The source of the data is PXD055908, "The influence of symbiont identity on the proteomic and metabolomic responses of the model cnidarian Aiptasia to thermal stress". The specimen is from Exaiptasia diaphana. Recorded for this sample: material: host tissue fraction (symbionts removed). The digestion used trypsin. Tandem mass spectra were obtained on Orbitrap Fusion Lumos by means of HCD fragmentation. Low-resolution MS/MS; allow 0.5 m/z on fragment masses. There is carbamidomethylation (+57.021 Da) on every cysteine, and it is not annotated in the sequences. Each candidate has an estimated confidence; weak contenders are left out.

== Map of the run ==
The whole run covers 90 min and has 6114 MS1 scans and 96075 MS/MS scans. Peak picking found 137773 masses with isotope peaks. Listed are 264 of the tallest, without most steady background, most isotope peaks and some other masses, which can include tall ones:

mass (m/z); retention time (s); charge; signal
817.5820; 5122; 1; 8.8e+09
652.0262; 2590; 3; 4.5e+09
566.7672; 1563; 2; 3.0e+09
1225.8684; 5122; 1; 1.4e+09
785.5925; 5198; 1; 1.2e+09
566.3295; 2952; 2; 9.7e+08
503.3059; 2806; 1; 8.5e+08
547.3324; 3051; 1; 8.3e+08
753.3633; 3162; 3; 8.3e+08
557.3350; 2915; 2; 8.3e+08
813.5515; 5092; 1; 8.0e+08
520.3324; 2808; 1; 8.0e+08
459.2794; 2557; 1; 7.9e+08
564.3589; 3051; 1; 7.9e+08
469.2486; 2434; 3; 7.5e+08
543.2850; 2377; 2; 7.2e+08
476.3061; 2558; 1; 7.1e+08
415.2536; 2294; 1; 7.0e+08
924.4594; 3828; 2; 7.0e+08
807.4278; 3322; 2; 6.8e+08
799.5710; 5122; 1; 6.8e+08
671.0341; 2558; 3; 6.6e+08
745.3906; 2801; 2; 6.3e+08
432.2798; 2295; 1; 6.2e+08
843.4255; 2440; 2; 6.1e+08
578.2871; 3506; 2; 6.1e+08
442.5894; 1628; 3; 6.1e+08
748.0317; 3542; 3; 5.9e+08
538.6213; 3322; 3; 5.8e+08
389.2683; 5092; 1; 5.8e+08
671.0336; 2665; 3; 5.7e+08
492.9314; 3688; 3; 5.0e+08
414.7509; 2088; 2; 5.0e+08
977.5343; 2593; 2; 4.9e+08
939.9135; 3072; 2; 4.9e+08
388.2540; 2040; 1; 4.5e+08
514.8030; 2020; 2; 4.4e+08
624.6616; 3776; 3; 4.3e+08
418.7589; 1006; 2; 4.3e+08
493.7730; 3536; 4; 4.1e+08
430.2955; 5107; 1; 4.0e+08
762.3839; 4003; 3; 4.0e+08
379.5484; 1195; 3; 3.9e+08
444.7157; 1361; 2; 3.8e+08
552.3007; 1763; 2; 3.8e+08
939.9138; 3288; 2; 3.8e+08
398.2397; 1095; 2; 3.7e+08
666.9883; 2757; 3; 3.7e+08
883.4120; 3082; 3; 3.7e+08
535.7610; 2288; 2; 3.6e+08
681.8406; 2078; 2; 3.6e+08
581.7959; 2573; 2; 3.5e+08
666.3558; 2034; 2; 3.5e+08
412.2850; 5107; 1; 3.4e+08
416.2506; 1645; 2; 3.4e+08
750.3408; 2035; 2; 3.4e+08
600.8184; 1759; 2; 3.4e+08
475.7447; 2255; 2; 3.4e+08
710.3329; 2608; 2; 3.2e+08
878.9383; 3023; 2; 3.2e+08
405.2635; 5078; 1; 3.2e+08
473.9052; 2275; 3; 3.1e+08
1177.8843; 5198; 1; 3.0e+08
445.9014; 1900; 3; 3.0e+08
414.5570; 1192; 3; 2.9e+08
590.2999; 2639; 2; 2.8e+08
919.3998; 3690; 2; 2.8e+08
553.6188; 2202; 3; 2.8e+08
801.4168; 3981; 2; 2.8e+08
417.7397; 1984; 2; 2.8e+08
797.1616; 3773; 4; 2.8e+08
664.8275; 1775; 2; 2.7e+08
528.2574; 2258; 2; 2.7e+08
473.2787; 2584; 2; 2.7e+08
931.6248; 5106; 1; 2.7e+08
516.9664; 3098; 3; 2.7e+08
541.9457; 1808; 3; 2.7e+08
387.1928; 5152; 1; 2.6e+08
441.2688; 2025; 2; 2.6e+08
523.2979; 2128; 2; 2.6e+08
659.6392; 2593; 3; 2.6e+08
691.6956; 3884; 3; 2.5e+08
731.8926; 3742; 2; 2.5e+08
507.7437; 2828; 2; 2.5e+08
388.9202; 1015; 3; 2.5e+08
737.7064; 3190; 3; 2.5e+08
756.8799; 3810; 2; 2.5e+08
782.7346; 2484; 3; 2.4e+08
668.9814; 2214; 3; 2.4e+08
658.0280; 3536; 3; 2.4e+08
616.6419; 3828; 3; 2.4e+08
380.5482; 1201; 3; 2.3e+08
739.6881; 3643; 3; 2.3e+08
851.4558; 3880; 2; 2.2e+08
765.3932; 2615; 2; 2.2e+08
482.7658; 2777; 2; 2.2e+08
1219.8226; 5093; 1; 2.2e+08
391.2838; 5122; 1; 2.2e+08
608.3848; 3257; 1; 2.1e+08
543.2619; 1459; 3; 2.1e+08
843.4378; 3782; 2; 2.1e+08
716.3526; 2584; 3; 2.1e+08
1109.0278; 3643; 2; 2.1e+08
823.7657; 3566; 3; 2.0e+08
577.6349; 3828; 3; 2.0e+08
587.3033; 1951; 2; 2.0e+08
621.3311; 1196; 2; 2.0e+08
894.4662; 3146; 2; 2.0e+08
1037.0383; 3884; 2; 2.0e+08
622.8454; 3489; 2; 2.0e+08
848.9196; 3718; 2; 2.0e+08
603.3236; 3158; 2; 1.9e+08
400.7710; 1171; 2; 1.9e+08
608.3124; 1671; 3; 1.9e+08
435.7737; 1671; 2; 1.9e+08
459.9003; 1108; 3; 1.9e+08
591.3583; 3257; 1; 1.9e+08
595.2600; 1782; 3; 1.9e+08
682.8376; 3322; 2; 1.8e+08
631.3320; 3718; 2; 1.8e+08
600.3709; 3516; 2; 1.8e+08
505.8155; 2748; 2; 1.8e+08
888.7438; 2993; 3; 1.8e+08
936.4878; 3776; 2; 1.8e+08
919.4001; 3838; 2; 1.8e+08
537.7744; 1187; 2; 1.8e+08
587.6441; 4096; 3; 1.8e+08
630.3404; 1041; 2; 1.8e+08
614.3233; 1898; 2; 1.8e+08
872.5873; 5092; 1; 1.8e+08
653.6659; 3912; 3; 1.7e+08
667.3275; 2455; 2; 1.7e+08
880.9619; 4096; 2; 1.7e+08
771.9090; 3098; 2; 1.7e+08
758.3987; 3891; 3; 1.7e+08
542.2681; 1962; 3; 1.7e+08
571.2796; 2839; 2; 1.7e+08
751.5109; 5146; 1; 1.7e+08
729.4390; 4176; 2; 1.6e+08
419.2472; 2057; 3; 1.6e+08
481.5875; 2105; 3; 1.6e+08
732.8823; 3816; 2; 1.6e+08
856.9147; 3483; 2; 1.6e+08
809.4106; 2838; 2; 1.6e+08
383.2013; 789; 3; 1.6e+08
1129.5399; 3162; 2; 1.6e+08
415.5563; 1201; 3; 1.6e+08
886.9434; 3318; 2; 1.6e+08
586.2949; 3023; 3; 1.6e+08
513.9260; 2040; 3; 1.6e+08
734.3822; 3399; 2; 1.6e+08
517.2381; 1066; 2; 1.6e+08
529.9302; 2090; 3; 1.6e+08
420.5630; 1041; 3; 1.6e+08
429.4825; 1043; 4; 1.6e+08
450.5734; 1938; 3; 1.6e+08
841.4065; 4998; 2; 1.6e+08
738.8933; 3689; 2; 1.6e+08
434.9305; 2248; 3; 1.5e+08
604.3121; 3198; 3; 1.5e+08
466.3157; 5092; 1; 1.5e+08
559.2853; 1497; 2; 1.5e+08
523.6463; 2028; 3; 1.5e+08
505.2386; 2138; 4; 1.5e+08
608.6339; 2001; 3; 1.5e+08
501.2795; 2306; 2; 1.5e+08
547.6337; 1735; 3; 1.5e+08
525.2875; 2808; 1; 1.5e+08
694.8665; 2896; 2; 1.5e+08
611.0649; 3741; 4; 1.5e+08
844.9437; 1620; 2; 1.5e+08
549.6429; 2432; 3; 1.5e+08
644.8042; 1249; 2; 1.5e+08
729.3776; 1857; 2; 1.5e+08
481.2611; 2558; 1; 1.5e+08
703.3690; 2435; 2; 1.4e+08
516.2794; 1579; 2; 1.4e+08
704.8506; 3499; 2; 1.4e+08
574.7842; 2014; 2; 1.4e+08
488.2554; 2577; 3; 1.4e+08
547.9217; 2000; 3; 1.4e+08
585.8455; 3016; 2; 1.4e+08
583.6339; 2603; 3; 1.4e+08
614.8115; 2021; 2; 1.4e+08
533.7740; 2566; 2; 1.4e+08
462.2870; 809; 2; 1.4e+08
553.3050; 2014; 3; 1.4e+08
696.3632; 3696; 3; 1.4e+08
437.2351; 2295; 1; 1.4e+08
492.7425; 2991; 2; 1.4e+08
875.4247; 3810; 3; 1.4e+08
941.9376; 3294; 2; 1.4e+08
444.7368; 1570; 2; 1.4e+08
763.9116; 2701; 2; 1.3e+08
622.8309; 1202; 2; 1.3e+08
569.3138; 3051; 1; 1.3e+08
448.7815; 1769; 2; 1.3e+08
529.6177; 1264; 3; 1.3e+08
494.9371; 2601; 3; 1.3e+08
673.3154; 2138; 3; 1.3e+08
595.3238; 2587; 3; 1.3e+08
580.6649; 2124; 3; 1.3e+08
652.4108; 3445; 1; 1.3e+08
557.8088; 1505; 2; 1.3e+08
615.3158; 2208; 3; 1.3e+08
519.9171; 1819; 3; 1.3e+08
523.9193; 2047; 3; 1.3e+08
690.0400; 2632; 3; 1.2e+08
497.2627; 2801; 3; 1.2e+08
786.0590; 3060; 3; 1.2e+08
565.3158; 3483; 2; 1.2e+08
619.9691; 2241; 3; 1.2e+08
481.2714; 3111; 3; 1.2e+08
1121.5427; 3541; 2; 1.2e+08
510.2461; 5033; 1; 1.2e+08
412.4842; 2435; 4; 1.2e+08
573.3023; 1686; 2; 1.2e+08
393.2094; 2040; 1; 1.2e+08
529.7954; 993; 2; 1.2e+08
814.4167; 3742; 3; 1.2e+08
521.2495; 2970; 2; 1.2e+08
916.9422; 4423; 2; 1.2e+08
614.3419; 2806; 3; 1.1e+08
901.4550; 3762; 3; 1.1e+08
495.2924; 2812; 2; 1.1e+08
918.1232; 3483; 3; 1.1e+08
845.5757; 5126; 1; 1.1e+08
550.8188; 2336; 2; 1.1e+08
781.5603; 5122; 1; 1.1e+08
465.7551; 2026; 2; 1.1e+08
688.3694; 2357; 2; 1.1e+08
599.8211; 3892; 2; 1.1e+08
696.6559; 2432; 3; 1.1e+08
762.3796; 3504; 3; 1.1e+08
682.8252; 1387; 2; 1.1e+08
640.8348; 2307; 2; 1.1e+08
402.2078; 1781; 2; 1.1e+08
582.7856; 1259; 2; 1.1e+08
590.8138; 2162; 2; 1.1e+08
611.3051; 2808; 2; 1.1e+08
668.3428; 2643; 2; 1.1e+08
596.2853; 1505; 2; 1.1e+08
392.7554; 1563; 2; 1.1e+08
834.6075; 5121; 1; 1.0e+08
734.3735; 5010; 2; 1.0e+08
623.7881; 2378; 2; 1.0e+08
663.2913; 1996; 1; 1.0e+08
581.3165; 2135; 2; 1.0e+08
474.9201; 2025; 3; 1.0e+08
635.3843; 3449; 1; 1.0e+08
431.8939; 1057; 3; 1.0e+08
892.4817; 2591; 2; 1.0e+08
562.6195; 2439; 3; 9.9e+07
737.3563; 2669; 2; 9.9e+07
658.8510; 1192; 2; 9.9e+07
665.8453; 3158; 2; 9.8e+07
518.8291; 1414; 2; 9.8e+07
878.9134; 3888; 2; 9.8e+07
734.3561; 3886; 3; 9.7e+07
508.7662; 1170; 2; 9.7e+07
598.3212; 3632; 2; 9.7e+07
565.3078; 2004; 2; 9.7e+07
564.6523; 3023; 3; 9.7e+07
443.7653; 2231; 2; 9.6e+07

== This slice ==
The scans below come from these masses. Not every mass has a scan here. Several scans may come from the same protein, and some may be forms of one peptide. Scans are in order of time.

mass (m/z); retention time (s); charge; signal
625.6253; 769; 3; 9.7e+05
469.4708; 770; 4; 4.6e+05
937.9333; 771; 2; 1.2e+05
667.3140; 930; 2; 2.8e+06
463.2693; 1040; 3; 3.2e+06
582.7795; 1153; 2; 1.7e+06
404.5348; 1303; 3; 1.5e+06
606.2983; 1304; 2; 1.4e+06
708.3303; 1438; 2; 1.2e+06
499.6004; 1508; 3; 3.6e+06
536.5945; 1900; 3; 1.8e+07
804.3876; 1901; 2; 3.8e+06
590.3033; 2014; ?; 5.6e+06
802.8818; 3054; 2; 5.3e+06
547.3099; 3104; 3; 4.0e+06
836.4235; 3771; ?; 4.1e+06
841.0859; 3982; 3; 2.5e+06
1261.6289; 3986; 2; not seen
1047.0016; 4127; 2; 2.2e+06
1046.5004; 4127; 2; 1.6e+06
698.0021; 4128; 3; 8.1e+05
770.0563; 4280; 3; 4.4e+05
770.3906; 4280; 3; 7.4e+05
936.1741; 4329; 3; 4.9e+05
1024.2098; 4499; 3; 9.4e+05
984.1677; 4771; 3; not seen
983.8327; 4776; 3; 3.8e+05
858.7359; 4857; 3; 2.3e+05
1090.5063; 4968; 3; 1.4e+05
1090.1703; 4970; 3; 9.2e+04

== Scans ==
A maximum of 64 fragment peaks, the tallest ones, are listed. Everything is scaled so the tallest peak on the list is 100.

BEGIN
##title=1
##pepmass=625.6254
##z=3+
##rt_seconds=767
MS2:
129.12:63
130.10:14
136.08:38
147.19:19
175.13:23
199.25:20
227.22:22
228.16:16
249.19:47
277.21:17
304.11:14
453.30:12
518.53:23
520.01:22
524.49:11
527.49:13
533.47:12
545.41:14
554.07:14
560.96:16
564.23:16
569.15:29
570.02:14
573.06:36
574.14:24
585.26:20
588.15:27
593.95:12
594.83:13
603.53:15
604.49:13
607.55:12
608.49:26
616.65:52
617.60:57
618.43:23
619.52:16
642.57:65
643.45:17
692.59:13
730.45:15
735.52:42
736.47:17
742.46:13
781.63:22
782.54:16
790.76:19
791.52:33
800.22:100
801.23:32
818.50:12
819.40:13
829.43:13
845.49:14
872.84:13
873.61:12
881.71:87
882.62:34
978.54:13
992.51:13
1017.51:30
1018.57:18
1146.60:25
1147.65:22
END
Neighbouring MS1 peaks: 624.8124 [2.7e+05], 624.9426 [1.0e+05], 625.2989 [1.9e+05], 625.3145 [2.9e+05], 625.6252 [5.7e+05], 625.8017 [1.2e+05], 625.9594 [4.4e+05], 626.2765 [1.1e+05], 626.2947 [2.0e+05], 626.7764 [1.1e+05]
Peptide candidates:
#1 IYESVHEGDDANQNKR | 99%
What each peak is: immonium Y (136.08), y1 (175.13), a2 (249.19), b2 (277.21), y4 (545.41), b10-H2O 2+ or a5 (564.23), y15 3+ (588.15), y11 2+ (642.57), y6 (730.45), y13 2+ (735.52), y14 2+ (800.22), y7 (845.49), y15 2+ (881.71), y9 (1017.51), y9 M+1 (1018.57), y10 (1146.60), y10 M+1 (1147.65)

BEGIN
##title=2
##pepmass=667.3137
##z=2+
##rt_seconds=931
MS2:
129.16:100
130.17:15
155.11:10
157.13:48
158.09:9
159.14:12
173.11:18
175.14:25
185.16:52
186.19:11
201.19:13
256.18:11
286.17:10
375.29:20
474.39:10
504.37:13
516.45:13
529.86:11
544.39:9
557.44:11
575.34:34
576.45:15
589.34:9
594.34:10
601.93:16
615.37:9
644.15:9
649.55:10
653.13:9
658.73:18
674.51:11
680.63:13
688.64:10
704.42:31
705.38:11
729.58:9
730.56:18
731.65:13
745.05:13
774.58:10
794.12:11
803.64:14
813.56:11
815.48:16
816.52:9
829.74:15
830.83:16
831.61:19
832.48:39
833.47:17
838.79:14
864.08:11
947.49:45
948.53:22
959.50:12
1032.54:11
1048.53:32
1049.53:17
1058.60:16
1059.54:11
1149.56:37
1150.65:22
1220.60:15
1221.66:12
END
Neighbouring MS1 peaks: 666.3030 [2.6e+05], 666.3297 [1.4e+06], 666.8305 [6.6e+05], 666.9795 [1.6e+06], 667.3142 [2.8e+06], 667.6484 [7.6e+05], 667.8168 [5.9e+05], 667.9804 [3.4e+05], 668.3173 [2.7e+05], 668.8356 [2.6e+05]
Peptide candidates:
#1 IATTDQEAEAER | 99%
What each peak is: a2 (157.13), y1 (175.14), b2 (185.16), b3 or y2-H2O (286.17), y3 (375.29), y8 2+ or a5 (474.39), y4 (504.37), y5 (575.34), y5 M+1 (576.45), y6 (704.42), y6 M+1 (705.38), y7 (832.48), y7 M+1 (833.47), y8 (947.49), y8 M+1 (948.53), b9 (959.50), y9 (1048.53), y9 M+1 (1049.53), y10 (1149.56), y10 M+1 (1150.65), y11 (1220.60), y11 M+1 (1221.66)

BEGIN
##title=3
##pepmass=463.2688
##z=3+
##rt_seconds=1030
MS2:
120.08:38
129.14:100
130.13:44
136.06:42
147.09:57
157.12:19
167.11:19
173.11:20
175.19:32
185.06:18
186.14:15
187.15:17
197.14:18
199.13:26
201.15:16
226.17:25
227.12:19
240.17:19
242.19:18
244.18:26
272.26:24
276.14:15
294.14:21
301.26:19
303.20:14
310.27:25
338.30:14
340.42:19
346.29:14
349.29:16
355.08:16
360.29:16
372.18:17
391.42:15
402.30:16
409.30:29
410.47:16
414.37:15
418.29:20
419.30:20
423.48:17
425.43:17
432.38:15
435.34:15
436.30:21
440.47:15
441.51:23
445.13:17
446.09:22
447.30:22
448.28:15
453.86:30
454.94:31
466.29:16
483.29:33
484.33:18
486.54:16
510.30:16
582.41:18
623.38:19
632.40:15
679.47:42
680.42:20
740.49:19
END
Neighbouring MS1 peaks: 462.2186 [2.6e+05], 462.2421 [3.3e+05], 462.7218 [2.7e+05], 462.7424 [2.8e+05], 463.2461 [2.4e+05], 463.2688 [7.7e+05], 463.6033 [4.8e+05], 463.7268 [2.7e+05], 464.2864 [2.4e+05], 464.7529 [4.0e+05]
Peptide candidates:
#1 KEPQPEPPKIPK | 99%
What each peak is: y1-H2O (129.14), y1 (147.09), b2-H2O (240.17), b4 2+ (242.19), y2 (244.18), y6 2+ (340.42), b3 or b6 2+ (355.08), b4-NH3 (466.29), b4 (483.29), y5 (582.41), y6 (679.47), y6 M+1 (680.42)

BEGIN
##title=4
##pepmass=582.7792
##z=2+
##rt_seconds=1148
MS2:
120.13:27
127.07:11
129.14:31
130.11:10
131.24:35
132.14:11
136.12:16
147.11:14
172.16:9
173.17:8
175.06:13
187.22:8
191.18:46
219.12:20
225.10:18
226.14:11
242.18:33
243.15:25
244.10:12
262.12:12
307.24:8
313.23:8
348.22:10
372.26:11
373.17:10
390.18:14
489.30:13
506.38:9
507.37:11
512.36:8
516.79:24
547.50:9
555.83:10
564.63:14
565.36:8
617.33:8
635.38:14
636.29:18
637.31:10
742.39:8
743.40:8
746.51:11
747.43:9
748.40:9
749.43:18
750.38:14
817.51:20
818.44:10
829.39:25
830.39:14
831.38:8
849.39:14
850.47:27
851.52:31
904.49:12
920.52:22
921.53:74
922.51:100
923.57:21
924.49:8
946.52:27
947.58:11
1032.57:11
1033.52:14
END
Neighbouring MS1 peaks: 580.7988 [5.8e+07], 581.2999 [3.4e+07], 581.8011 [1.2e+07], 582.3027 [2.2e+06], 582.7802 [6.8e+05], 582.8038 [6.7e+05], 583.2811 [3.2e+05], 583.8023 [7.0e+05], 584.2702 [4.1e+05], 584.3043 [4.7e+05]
Peptide candidates:
#1 AFEAEQVQDK | 99%
What each peak is: immonium F (120.13), y1-H2O (129.14), y1 (147.11), a2 (191.18), b2 (219.12), y2 (262.12), b3 (348.22), y3-H2O (372.26), y3 (390.18), y4 (489.30), y9 2+ (547.50), y5 (617.33), y6 (746.51), y7 (817.51), y7 M+1 (818.44), y8 (946.52), y8 M+1 (947.58)

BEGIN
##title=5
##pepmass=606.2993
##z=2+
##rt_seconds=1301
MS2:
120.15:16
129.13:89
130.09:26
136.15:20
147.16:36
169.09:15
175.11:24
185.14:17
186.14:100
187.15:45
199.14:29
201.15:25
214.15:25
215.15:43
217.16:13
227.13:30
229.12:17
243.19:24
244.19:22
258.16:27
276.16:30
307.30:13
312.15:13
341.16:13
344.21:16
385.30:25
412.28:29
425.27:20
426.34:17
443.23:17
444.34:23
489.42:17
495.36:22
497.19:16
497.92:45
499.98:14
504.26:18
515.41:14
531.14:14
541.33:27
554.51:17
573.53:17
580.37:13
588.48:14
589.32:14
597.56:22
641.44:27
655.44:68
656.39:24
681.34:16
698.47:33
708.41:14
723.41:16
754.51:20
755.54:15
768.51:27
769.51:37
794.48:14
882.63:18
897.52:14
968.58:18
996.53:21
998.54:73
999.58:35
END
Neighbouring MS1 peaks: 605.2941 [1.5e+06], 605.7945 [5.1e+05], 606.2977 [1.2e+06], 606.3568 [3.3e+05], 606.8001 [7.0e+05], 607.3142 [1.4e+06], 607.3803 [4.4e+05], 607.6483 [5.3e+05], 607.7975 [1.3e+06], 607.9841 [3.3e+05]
Peptide candidates:
#1 NVDEIHIDEK | 99%
What each peak is: y1-H2O (129.13), y1 (147.16), a2 (186.14), b2 (214.15), y2-H2O (258.16), y2 (276.16), b3-NH3 (312.15), y8 2+ (499.98), y4 (504.26), p-H2O 2+ (597.56), y5 (641.44), b6 (708.41), y6 (754.51), y8 (998.54), y8 M+1 (999.58)

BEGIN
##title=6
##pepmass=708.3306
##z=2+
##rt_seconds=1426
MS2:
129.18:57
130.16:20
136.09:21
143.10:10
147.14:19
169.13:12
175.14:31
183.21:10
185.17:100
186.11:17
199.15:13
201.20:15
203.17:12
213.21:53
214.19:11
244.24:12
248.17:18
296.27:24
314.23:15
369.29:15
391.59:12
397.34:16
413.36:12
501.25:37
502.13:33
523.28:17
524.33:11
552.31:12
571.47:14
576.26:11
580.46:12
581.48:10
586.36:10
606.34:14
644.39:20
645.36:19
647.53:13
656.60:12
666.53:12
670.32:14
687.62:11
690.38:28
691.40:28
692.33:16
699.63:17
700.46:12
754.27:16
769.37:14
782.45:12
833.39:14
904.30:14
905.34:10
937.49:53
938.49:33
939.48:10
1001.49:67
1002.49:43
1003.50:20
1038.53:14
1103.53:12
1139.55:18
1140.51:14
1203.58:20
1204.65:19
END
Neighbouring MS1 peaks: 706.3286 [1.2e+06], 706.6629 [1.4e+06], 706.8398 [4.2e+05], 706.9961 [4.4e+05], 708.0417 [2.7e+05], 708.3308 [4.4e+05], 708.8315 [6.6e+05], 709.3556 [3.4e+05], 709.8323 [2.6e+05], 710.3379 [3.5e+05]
Peptide candidates:
#1 IVTTPAYM(ox)CDTK | 99%
What each peak is: y1-H2O (129.18), immonium Y (136.09), y1 (147.14), a2 (185.17), b2 (213.21), y2 (248.17), b3-H2O (296.27), b3 (314.23), b4-H2O (397.34), y8 2+ (501.25), y4 (523.28), y5 (670.32), p-H2O 2+ (699.63), y6 (833.39), y7 (904.30), y7 M+1 (905.34), y8 (1001.49), y8 M+1 (1002.49), y10 (1203.58)

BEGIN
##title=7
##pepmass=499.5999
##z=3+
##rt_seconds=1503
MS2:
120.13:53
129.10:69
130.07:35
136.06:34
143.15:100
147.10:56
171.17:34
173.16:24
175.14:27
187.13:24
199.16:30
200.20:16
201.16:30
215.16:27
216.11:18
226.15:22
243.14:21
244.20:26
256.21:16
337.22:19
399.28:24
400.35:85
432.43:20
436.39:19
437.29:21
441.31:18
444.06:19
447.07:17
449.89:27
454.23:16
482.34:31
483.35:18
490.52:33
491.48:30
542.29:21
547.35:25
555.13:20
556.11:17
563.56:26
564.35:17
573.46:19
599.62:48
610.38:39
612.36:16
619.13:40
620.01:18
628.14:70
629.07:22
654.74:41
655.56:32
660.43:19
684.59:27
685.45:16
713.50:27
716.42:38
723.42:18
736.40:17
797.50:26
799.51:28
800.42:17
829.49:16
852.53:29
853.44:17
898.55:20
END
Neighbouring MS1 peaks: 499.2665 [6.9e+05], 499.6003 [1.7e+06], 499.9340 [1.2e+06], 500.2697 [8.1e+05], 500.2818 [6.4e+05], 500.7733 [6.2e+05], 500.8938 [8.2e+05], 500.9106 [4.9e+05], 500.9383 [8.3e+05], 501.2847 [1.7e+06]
Peptide candidates:
#1 AGIENLTHIDKER via the M+1 peak | 99%
What each peak is: b2 (129.10), y1 (175.14), y6 2+ (399.28), y3 (432.43), y7 2+ (449.89), y4 (547.35), y9 2+ (563.56), y10 2+ (628.14), y5 (660.43), y11 2+ (684.59), y6 (797.50), y7 (898.55)

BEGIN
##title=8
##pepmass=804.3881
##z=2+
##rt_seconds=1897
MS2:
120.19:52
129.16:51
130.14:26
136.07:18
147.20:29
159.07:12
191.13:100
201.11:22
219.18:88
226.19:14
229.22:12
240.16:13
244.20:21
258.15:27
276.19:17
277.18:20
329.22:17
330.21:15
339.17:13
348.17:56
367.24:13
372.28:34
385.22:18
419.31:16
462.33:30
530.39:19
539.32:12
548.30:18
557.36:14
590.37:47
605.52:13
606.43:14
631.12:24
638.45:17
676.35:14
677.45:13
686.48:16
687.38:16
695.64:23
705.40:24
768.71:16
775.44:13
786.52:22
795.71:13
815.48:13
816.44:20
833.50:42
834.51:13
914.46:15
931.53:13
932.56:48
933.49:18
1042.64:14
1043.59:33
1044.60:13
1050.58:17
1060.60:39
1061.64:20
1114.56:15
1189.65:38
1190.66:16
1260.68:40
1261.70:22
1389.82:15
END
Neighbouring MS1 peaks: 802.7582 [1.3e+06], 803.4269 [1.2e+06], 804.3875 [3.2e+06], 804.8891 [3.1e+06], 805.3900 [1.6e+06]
Against scan 4, the neutral mass is about 443.22 Da heavier. Shared peaks include that scan's b2, b3 and y1. Shifted by that mass: scan 4's y2 to 705.40 (y5 here), y3 to 833.50 (y6 here), y4 to 932.56 (y7 here), y5 to 1060.60 (y8 here), y6 to 1189.65 (y9 here).
Peptide candidates:
#1 AFEAEQVQDKWEK | 99%
What each peak is: immonium F (120.19), y1-H2O (129.16), y1 (147.20), immonium W (159.07), a2 (191.13), b2-H2O (201.11), b2 (219.18), y2 (276.19), b3 (348.17), b4 (419.31), y3 (462.33), b5 (548.30), y4 (590.37), y10 2+ (631.12), b6 (676.35), y5-H2O (687.38), y11 2+ (695.64), y5 (705.40), b7 (775.44), p-H2O 2+ (795.71), y6-H2O (815.48), y6-NH3 (816.44), y6 (833.50), y6 M+1 (834.51), y7 (932.56), y7 M+1 (933.49), y8-H2O (1042.64), y8-NH3 (1043.59), y8-NH3 M+1 (1044.60), y8 (1060.60), y8 M+1 (1061.64), y9 (1189.65), y9 M+1 (1190.66), y10 (1260.68), y10 M+1 (1261.70), y11 (1389.82)

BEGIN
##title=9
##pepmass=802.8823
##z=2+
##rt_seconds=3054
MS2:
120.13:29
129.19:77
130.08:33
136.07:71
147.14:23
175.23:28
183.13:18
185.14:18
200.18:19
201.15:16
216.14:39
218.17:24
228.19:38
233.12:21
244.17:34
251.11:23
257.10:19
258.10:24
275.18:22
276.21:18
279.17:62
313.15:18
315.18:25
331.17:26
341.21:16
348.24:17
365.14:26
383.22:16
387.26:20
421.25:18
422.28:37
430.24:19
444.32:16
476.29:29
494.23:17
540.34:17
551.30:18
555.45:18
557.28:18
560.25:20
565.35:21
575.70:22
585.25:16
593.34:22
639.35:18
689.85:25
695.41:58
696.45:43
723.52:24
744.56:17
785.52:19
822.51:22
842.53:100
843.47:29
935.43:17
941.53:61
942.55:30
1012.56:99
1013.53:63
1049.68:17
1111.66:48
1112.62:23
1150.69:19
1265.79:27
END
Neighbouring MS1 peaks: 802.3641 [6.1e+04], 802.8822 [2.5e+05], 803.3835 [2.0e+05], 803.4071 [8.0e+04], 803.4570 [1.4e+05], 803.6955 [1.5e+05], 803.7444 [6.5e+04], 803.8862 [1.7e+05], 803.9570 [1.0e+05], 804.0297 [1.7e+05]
Peptide candidates:
#1 YDSQVAVFGSEFQK | 99%
What each peak is: immonium F (120.13), y1-H2O (129.19), y1 (147.14), a2 (251.11), y2 (275.18), b2 (279.17), b3-H2O (348.24), y3 (422.28), b4-H2O (476.29), b4 (494.23), y4 (551.30), a5 (565.35), b5 (593.34), y6 (695.41), y7 (842.53), y7 M+1 (843.47), y8 (941.53), y8 M+1 (942.55), y9 (1012.56), y9 M+1 (1013.53), y10 (1111.66), y10 M+1 (1112.62)

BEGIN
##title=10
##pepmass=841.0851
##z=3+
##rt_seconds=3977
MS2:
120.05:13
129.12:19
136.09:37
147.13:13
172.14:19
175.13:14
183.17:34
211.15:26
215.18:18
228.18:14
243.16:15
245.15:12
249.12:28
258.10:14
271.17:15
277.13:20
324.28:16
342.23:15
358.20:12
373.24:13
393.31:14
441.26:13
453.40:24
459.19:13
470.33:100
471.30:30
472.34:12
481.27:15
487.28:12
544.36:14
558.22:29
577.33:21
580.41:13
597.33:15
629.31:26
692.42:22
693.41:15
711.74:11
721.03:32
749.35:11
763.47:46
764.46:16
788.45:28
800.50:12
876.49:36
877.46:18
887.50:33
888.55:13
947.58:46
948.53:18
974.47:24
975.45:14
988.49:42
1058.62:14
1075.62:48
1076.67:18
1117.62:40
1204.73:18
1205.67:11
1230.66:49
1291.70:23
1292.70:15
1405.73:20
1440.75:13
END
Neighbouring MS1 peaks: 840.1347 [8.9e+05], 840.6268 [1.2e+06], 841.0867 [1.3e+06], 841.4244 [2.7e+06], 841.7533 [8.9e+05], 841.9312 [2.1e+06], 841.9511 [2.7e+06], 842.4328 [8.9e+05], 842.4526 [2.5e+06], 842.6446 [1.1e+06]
Peptide candidates:
#1 GNVQVVLPFLTESYSSSQDPPEK | 90%
What each peak is: immonium F (120.05), y1-H2O (129.12), immonium Y (136.09), y1 (147.13), b2 (172.14), a3 (243.16), y2-H2O (258.10), b3 (271.17), y3 (373.24), y4 (470.33), y4 M+1 (471.30), b5-NH3 (481.27), b6-NH3 (580.41), b6 (597.33), b7-H2O (692.42), y7 (800.50), y8 (887.50), y8 M+1 (888.55), y9 (974.47), y9 M+1 (975.45)

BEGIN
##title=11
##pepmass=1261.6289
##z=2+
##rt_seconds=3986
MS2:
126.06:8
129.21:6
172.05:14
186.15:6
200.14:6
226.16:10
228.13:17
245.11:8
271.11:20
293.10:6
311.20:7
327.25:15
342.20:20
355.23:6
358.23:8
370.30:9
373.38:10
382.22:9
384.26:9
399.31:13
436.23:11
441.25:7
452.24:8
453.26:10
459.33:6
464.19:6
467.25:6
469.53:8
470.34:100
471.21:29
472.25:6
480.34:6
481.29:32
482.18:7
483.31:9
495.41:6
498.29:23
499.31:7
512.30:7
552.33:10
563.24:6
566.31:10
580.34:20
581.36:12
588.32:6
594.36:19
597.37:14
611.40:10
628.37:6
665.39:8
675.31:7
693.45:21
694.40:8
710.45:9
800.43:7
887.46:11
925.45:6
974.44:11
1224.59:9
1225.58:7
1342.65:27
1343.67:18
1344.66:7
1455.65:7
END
Peptide candidates:
#1 GNVQVVLPFLTESYSSSQDPPEK via the M+1 peak | 98%
What each peak is: y1-H2O (129.21), b2 (172.05), b3 (271.11), y3-H2O (355.23), y3 (373.38), b4-NH3 (382.22), b4 (399.31), y4-H2O (452.24), y4-NH3 (453.26), y4 (470.34), y4 M+1 (471.21), b5-H2O (480.34), b5-NH3 (481.29), b5-NH3 M+1 (482.18), b5 (498.29), b5 M+1 (499.31), b6-NH3 (580.34), b6 (597.37), b7-NH3 (693.45), b7-NH3 M+1 (694.40), b7 (710.45), y7 (800.43), y8 (887.46), y9 (974.44), y11 (1224.59), y11 M+1 (1225.58)

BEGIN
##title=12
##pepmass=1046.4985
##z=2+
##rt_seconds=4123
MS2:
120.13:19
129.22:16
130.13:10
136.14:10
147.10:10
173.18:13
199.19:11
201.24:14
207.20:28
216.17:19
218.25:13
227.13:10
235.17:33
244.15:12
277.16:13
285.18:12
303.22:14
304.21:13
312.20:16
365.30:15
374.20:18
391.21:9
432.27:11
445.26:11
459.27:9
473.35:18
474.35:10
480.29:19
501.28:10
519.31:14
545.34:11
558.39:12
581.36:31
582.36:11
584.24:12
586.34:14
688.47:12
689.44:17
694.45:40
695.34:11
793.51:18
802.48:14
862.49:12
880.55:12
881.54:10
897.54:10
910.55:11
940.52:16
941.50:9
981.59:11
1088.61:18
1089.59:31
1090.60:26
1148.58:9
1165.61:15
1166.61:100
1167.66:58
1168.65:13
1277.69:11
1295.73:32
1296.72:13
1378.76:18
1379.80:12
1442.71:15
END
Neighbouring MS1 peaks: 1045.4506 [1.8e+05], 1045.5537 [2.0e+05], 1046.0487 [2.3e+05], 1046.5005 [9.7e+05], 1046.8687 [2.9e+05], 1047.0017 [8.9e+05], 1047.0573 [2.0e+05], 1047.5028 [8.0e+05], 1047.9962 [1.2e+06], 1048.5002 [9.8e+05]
Peptide candidates:
#1 SFSQSLM(ox)EPEFVLTDFAK | 99%
What each peak is: immonium F (120.13), y1-H2O (129.22), y1 (147.10), y2-NH3 (201.24), a2 (207.20), y2 (218.25), b2 (235.17), y3 (365.30), b4-H2O (432.27), y4 (480.29), b5-H2O (519.31), y5 (581.36), y5 M+1 (582.36), y6 (694.45), y6 M+1 (695.34), y7 (793.51), y8 (940.52), y8 M+1 (941.50), y10 (1166.61), y10 M+1 (1167.66), y11-H2O (1277.69), y11 (1295.73), y11 M+1 (1296.72), y12 (1442.71)

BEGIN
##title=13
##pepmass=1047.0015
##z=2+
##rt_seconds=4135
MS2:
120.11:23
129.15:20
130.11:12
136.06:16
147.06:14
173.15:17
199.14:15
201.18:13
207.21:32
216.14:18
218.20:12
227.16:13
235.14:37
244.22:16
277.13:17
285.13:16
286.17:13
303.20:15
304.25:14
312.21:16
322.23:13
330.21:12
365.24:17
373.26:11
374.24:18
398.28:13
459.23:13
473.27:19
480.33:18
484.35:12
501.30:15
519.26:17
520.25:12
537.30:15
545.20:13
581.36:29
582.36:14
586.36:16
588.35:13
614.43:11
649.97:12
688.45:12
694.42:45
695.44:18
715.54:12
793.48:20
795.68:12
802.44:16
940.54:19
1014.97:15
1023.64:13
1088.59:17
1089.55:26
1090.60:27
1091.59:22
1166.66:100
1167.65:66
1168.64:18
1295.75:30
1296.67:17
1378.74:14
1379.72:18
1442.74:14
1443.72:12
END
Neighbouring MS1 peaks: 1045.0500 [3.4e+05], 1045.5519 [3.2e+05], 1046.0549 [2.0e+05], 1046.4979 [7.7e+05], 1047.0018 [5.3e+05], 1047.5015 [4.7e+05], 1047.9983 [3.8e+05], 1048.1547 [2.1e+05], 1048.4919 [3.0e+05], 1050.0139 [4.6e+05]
Peptide candidates:
#1 SFSQSLM(ox)EPEFVLTDFAK via the M+1 peak | 99%
What each peak is: immonium F (120.11), y1-H2O (129.15), y1 (147.06), y2-NH3 (201.18), a2 (207.21), y2 (218.20), b2 (235.14), b3 (322.23), y3 (365.24), y4 (480.33), b5-H2O (519.26), b5 (537.30), y5 (581.36), y5 M+1 (582.36), y6 (694.42), y6 M+1 (695.44), y7 (793.48), y8 (940.54), y10 (1166.66), y10 M+1 (1167.65), y11 (1295.75), y11 M+1 (1296.67), y12 (1442.74), y12 M+1 (1443.72)

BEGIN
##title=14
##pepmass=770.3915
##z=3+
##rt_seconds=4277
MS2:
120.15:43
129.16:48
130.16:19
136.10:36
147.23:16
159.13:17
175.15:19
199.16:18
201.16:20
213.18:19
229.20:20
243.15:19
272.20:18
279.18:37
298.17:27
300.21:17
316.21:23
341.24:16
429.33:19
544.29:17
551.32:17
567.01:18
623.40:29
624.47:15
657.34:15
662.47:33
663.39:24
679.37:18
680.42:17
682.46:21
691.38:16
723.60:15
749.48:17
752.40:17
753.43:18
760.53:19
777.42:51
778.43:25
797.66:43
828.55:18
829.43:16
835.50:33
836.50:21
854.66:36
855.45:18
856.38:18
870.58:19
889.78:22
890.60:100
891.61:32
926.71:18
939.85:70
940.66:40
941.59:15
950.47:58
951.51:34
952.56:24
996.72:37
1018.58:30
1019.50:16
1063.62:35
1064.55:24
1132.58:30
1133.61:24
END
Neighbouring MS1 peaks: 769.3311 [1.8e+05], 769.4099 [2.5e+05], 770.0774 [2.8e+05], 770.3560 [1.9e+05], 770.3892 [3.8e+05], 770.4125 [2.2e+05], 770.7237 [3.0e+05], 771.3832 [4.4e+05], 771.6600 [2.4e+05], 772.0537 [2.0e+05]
Peptide candidates:
#1 YRDNLDLQNLIDGVQQEFK via the M+1 peak | 99%
What each peak is: immonium F (120.15), y1-H2O (129.16), immonium Y (136.10), y1 (147.23), y4 (551.32), b9 2+ (567.01), b10 2+ (623.40), b5 (662.47), y5 (679.37), b6 (777.42), y6 (778.43), y7 (835.50), y7 M+1 (836.50), b15-H2O 2+ (870.58), b7 (890.60), b7 M+1 (891.61), y8 (950.47), y8 M+1 (951.51), b8 (1018.58), b8 M+1 (1019.50), y9 (1063.62), y9 M+1 (1064.55), b9 (1132.58), b9 M+1 (1133.61)

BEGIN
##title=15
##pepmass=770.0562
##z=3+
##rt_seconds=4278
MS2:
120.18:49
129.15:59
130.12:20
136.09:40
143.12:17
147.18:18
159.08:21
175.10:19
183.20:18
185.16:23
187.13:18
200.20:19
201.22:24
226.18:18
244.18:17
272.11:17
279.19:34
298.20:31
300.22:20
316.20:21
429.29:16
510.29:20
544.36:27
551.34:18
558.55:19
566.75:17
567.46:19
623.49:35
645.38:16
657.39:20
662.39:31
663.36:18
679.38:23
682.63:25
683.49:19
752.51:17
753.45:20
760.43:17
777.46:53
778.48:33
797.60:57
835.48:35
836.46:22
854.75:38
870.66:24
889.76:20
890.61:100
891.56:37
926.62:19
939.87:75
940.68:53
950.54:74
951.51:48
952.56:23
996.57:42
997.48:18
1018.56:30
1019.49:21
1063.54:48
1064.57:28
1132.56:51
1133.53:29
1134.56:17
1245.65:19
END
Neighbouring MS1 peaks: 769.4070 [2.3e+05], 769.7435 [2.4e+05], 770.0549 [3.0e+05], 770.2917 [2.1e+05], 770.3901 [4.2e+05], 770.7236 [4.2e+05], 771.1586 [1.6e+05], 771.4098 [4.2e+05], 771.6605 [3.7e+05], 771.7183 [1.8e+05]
Peptide candidates:
#1 YRDNLDLQNLIDGVQQEFK | 99%
What each peak is: immonium F (120.18), y1-H2O (129.15), immonium Y (136.09), y1 (147.18), y4 (551.34), b9 2+ (566.75), b10 2+ (623.49), b5-NH3 (645.38), b5 (662.39), y5 (679.38), y6-H2O or b6-NH3 (760.43), b6 (777.46), y6 (778.48), y7 (835.48), y7 M+1 (836.46), b15-H2O 2+ (870.66), b7 (890.61), b7 M+1 (891.56), y8 (950.54), y8 M+1 (951.51), b8 (1018.56), b8 M+1 (1019.49), y9 (1063.54), y9 M+1 (1064.57), b9 (1132.56), b9 M+1 (1133.53), b10 (1245.65)

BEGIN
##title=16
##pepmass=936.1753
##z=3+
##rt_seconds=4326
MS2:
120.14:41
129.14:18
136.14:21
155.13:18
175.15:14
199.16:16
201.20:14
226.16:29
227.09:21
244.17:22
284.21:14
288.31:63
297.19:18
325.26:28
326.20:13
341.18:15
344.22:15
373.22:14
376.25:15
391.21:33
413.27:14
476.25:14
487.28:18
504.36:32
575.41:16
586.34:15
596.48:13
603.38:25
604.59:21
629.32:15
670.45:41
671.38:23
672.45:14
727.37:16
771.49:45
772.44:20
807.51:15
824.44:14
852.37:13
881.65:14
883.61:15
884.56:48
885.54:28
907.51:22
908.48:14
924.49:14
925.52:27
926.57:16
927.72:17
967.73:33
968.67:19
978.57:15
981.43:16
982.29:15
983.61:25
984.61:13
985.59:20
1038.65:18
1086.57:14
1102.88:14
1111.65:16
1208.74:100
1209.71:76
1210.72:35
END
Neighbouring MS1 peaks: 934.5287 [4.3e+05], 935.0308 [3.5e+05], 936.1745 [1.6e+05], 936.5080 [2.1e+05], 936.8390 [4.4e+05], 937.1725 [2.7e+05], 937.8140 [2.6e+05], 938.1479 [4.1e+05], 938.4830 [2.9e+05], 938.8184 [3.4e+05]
Peptide candidates:
#1 QDFLVPTVGLGANNTAPGAVITPVADIR | 90%
What each peak is: immonium F (120.14), y1 (175.15), b2-H2O (226.16), b2 (244.17), y2 (288.31), b3-H2O (373.22), b3 (391.21), a4 (476.25), b4-NH3 (487.28), b4 (504.36), a5 (575.41), b5-NH3 (586.34), b5 (603.38), y6 (670.45), y6 M+1 (671.38), y7 (771.49), y7 M+1 (772.44), y8 (884.56), y8 M+1 (885.54), y19 2+ (925.52), y9 (983.61), y9 M+1 (984.61), y23 2+ (1102.88), y11 (1111.65), y12 (1208.74), y12 M+1 (1209.71)

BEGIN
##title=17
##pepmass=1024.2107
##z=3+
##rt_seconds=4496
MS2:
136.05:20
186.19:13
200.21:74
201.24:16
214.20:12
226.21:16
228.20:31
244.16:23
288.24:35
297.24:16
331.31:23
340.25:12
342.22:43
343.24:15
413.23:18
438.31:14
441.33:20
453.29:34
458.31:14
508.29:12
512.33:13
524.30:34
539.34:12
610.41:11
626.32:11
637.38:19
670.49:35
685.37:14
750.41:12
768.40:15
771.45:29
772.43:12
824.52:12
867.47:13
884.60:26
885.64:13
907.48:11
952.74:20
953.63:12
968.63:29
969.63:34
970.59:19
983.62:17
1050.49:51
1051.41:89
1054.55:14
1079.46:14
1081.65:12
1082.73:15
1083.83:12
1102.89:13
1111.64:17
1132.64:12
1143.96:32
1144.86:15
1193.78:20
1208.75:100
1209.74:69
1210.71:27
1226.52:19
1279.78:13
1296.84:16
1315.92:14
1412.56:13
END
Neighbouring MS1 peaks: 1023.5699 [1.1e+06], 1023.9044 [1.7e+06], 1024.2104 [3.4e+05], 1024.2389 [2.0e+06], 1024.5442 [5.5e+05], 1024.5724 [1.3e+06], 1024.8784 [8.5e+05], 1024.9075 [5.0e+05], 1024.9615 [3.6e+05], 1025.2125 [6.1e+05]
Compared with scan 16, this peptide measures about 264.11 Da heavier. Shared peaks include that scan's y2, y6, y7, y8, y9, y11, y12 and y23 2+. Shifted by that mass: that scan's b2 to 508.29 (b4 here), b4 to 768.40 (b6 here), b5 to 867.47 (b7 here).
Peptide candidates:
#1 TYQDFLVPTVGLGANNTAPGAVITPVADIR | 90%
What each peak is: immonium Y (136.05), y2 (288.24), b4 (508.29), b5-H2O (637.38), y6 (670.49), b6-H2O (750.41), b6 (768.40), y7 (771.45), y7 M+1 (772.43), b7 (867.47), y8 (884.60), y8 M+1 (885.64), y9 (983.62), y10 or y22 2+ (1054.55), y23 2+ (1102.89), y11 (1111.64), y12 (1208.75), y12 M+1 (1209.74), y13 (1279.78)

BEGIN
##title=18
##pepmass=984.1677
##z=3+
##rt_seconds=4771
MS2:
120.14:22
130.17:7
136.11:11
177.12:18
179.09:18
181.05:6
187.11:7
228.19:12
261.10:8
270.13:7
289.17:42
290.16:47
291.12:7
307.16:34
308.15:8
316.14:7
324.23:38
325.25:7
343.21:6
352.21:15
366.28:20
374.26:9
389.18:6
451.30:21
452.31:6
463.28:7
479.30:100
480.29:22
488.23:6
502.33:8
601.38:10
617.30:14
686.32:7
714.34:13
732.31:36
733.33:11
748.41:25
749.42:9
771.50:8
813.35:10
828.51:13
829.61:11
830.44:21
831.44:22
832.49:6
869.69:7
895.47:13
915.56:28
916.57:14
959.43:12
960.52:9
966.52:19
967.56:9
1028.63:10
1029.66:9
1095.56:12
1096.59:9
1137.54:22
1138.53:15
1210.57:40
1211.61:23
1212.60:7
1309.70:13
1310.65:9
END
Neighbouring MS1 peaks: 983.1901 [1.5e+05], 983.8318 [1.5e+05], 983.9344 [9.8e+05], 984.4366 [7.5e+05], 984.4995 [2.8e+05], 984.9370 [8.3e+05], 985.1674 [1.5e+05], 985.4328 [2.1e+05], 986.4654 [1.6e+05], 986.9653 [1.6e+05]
Peptide candidates:
#1 VLGPYTFSIGDTTGFSDYISGGIVQQVK via the M+1 peak | 90%
What each peak is: immonium F (120.14), y1-NH3 (130.17), immonium Y (136.11), y2-H2O (228.19), b3 (270.13), b6 2+ (316.14), y3 (374.26), y4 (502.33), y5 (601.38), y6 (714.34), y7 (771.50), b16-H2O 2+ (813.35), y8 (828.51), y9 (915.56), y9 M+1 (916.57), y10 (1028.63), y10 M+1 (1029.66), y23 2+ (1210.57)

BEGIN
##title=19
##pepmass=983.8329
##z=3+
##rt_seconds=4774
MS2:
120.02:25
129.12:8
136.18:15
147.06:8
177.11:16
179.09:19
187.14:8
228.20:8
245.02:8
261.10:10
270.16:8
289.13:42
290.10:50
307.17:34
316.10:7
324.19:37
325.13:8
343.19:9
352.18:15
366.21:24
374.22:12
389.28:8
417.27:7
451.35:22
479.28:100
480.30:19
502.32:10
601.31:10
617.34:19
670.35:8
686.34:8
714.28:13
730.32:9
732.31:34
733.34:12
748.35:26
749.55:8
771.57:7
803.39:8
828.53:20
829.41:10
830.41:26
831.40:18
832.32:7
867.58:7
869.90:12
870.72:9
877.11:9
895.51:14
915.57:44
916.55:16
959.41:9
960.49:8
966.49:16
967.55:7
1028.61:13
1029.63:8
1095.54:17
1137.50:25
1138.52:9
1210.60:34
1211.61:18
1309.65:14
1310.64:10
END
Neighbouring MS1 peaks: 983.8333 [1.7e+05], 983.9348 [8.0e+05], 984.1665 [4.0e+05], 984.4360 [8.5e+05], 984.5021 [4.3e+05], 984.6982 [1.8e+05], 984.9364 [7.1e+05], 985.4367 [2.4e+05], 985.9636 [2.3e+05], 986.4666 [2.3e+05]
Peptide candidates:
#1 VLGPYTFSIGDTTGFSDYISGGIVQQVK | 90%
What each peak is: immonium F (120.02), y1-H2O (129.12), immonium Y (136.18), y1 (147.06), y2-H2O (228.20), b3 (270.16), y3 (374.22), y4 (502.32), y5 (601.31), y6 (714.28), y7 (771.57), y8 (828.53), y8 M+1 (829.41), y9 (915.57), y9 M+1 (916.55), y10 (1028.61), y10 M+1 (1029.63), y23 2+ (1210.60)

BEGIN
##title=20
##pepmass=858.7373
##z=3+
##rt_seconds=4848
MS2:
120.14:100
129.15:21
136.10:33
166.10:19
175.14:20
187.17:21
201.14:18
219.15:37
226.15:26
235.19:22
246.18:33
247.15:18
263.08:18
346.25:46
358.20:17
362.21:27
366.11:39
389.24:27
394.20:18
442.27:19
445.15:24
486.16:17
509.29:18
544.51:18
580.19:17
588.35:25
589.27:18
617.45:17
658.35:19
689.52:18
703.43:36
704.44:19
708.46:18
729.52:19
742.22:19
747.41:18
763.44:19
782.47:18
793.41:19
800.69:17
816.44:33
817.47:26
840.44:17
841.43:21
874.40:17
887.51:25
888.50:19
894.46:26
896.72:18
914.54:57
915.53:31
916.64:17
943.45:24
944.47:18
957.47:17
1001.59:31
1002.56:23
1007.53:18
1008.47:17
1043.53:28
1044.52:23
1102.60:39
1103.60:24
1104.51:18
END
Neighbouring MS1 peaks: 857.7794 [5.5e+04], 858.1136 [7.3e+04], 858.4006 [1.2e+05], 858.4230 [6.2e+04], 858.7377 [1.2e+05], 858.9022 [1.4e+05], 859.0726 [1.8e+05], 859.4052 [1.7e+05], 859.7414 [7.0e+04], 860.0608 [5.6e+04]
Peptide candidates:
#1 VYDDTFFEALN(deam)GVTNALDNIDAR | 35%
What each peak is: immonium F (120.14), immonium Y (136.10), y1 (175.14), a2 (235.19), y2 (246.18), y5 (588.35), y6 (703.43), y6 M+1 (704.44), y7 (816.44), y8 (887.51), y9 (1001.59), y9 M+1 (1002.56), y10 (1102.60), y10 M+1 (1103.60)

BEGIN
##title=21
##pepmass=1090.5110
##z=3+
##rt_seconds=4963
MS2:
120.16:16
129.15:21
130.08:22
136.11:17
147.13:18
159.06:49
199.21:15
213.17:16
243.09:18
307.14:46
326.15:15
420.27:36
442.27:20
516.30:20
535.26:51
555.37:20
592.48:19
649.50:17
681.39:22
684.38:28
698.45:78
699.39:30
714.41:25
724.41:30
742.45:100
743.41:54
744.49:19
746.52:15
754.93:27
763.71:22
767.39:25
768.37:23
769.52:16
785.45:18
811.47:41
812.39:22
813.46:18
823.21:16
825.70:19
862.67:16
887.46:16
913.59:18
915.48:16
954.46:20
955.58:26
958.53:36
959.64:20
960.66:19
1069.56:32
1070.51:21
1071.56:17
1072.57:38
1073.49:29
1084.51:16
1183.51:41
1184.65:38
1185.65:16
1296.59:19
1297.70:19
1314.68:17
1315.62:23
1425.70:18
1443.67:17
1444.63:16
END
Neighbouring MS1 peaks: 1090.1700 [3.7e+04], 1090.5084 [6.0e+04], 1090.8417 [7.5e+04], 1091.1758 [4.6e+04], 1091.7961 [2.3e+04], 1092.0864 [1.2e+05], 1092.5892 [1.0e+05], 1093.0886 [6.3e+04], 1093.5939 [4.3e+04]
Peptide candidates:
#1 EDDRLLPDDNLETLWENQNFIYDLCK via the M+1 peak | 98%
What each peak is: immonium F (120.16), y1-H2O (129.15), immonium Y (136.11), y1 (147.13), immonium W (159.06), y2 (307.14), y3 (420.27), b4 (516.30), y4 (535.26), b10 2+ (592.48), y5-NH3 (681.39), y5 (698.45), y5 M+1 (699.39), a6 (714.41), b6-H2O (724.41), b6 (742.45), b6 M+1 (743.41), b13-H2O 2+ (754.93), y6 (811.47), y6 M+1 (812.39), b15 2+ or y14-H2O 2+ (913.59), b8 (954.46), y7 (958.53), y7 M+1 (959.64), b9 (1069.56), b9 M+1 (1070.51), y8 (1072.57), y8 M+1 (1073.49), p-H2O 3+ (1084.51), b10 (1183.51), b10 M+1 (1184.65), b11 (1296.59), b11 M+1 (1297.70), y10 (1314.68), y11 (1443.67), y11 M+1 (1444.63)

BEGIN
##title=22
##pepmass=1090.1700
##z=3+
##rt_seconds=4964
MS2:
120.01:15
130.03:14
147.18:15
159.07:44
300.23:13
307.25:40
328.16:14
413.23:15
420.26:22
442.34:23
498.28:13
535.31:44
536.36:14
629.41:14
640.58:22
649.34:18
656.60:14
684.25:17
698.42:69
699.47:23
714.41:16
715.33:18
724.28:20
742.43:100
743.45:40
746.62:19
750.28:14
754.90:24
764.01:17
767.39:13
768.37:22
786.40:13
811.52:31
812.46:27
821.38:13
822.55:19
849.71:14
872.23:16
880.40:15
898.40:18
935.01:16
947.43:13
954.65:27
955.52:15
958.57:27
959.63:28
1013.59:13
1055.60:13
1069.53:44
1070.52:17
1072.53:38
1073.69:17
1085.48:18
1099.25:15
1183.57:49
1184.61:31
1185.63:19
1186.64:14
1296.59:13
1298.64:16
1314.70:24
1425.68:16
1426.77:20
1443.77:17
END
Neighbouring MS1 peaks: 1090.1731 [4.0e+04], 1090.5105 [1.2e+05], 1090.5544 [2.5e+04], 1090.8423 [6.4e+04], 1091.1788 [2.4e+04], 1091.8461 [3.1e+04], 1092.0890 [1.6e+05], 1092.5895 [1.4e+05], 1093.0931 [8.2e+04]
Peptide candidates:
#1 EDDRLLPDDNLETLWENQNFIYDLCK | 99%
What each peak is: immonium F (120.01), y1 (147.18), immonium W (159.07), y2 (307.25), y3 (420.26), b4-H2O (498.28), y4 (535.31), y4 M+1 (536.36), b5 (629.41), y5 (698.42), y5 M+1 (699.47), a6 (714.41), b6 (742.43), b6 M+1 (743.45), b13-H2O 2+ (754.90), b13 2+ (764.01), y6 (811.52), b7-NH3 (822.55), y13 2+ (872.23), b8 (954.65), b8 M+1 (955.52), y7 (958.57), y8-NH3 (1055.60), b9 (1069.53), b9 M+1 (1070.52), y8 (1072.53), y8 M+1 (1073.69), b18 2+ (1099.25), b10 (1183.57), b10 M+1 (1184.61), b11 (1296.59), y10 (1314.70), y11 (1443.77)

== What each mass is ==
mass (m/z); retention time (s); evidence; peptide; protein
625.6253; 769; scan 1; IYESVHEGDDANQNKR; Class II aldolase/adducin N-terminal domain-containing protein (A0A913WXJ3)
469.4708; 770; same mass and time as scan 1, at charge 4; IYESVHEGDDANQNKR; Class II aldolase/adducin N-terminal domain-containing protein (A0A913WXJ3)
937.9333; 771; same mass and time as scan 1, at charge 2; IYESVHEGDDANQNKR; Class II aldolase/adducin N-terminal domain-containing protein (A0A913WXJ3)
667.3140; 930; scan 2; IATTDQEAEAER; E1 ubiquitin-activating enzyme (A0A913XYA1)
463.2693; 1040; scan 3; KEPQPEPPKIPK; Class II aldolase/adducin N-terminal domain-containing protein (A0A913WXJ3)
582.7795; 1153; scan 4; AFEAEQVQDK; Large ribosomal subunit protein eL14 (A0A913XVQ5)
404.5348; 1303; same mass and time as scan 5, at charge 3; NVDEIHIDEK; DJ-1/PfpI domain-containing protein (A0A913XPA8)
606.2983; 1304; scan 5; NVDEIHIDEK; DJ-1/PfpI domain-containing protein (A0A913XPA8)
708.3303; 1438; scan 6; IVTTPAYM(ox)CDTK; DJ-1/PfpI domain-containing protein (A0A913XPA8)
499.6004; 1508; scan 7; AGIENLTHIDKER via the M+1 peak; Class II aldolase/adducin N-terminal domain-containing protein (A0A913WXJ3)
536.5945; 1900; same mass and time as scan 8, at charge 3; AFEAEQVQDKWEK; Large ribosomal subunit protein eL14 (A0A913XVQ5)
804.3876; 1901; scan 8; AFEAEQVQDKWEK; Large ribosomal subunit protein eL14 (A0A913XVQ5)
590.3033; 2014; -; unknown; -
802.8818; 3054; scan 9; YDSQVAVFGSEFQK; E1 ubiquitin-activating enzyme (A0A913XYA1)
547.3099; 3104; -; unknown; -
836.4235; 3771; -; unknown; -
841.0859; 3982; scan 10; GNVQVVLPFLTESYSSSQDPPEK; E1 ubiquitin-activating enzyme (A0A913XYA1)
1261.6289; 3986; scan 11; GNVQVVLPFLTESYSSSQDPPEK via the M+1 peak; E1 ubiquitin-activating enzyme (A0A913XYA1)
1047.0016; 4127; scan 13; SFSQSLM(ox)EPEFVLTDFAK via the M+1 peak; E1 ubiquitin-activating enzyme (A0A913XYA1)
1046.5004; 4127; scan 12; SFSQSLM(ox)EPEFVLTDFAK; E1 ubiquitin-activating enzyme (A0A913XYA1)
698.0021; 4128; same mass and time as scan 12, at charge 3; SFSQSLM(ox)EPEFVLTDFAK; E1 ubiquitin-activating enzyme (A0A913XYA1)
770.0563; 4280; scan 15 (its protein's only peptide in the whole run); YRDNLDLQNLIDGVQQEFK; Tetraspanin (A0A913XGM3) (rests on one peptide)
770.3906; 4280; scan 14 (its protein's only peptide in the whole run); YRDNLDLQNLIDGVQQEFK via the M+1 peak; Tetraspanin (A0A913XGM3) (rests on one peptide)
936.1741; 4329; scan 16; QDFLVPTVGLGANNTAPGAVITPVADIR; Class II aldolase/adducin N-terminal domain-containing protein (A0A913WXJ3)
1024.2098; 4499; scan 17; TYQDFLVPTVGLGANNTAPGAVITPVADIR; Class II aldolase/adducin N-terminal domain-containing protein (A0A913WXJ3)
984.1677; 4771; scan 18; VLGPYTFSIGDTTGFSDYISGGIVQQVK via the M+1 peak; E1 ubiquitin-activating enzyme (A0A913XYA1)
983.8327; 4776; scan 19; VLGPYTFSIGDTTGFSDYISGGIVQQVK; E1 ubiquitin-activating enzyme (A0A913XYA1)
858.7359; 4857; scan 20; VYDDTFFEALN(deam)GVTNALDNIDAR (only a guess); E1 ubiquitin-activating enzyme (A0A913XYA1), if the peptide is right
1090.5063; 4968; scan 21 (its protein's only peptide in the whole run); EDDRLLPDDNLETLWENQNFIYDLCK via the M+1 peak; Uncharacterized protein (A0A913XCV0) (rests on one peptide)
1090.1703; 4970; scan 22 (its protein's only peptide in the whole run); EDDRLLPDDNLETLWENQNFIYDLCK; Uncharacterized protein (A0A913XCV0) (rests on one peptide)

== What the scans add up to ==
- Scans 1, 3, 7, 16 and 17: 5 peptides of Class II aldolase/adducin N-terminal domain-containing protein (A0A913WXJ3). These scans cover residues 85-114, 318-330, 334-349 and 381-392 of its 573 residues.
- Scans 2, 9, 10, 11, 12, 13, 18 and 19: 5 peptides of E1 ubiquitin-activating enzyme (A0A913XYA1). These scans cover residues 275-302, 311-328, 454-467, 608-630 and 810-821 of its 1061 residues. Scan 20 may belong here too.
- Scans 4 and 8: 2 peptides of Large ribosomal subunit protein eL14 (A0A913XVQ5). These scans cover residues 76-88 of its 135 residues.
- Scans 5 and 6: 2 peptides of DJ-1/PfpI domain-containing protein (A0A913XPA8). These scans cover residues 209-218 and 221-232 of its 252 residues.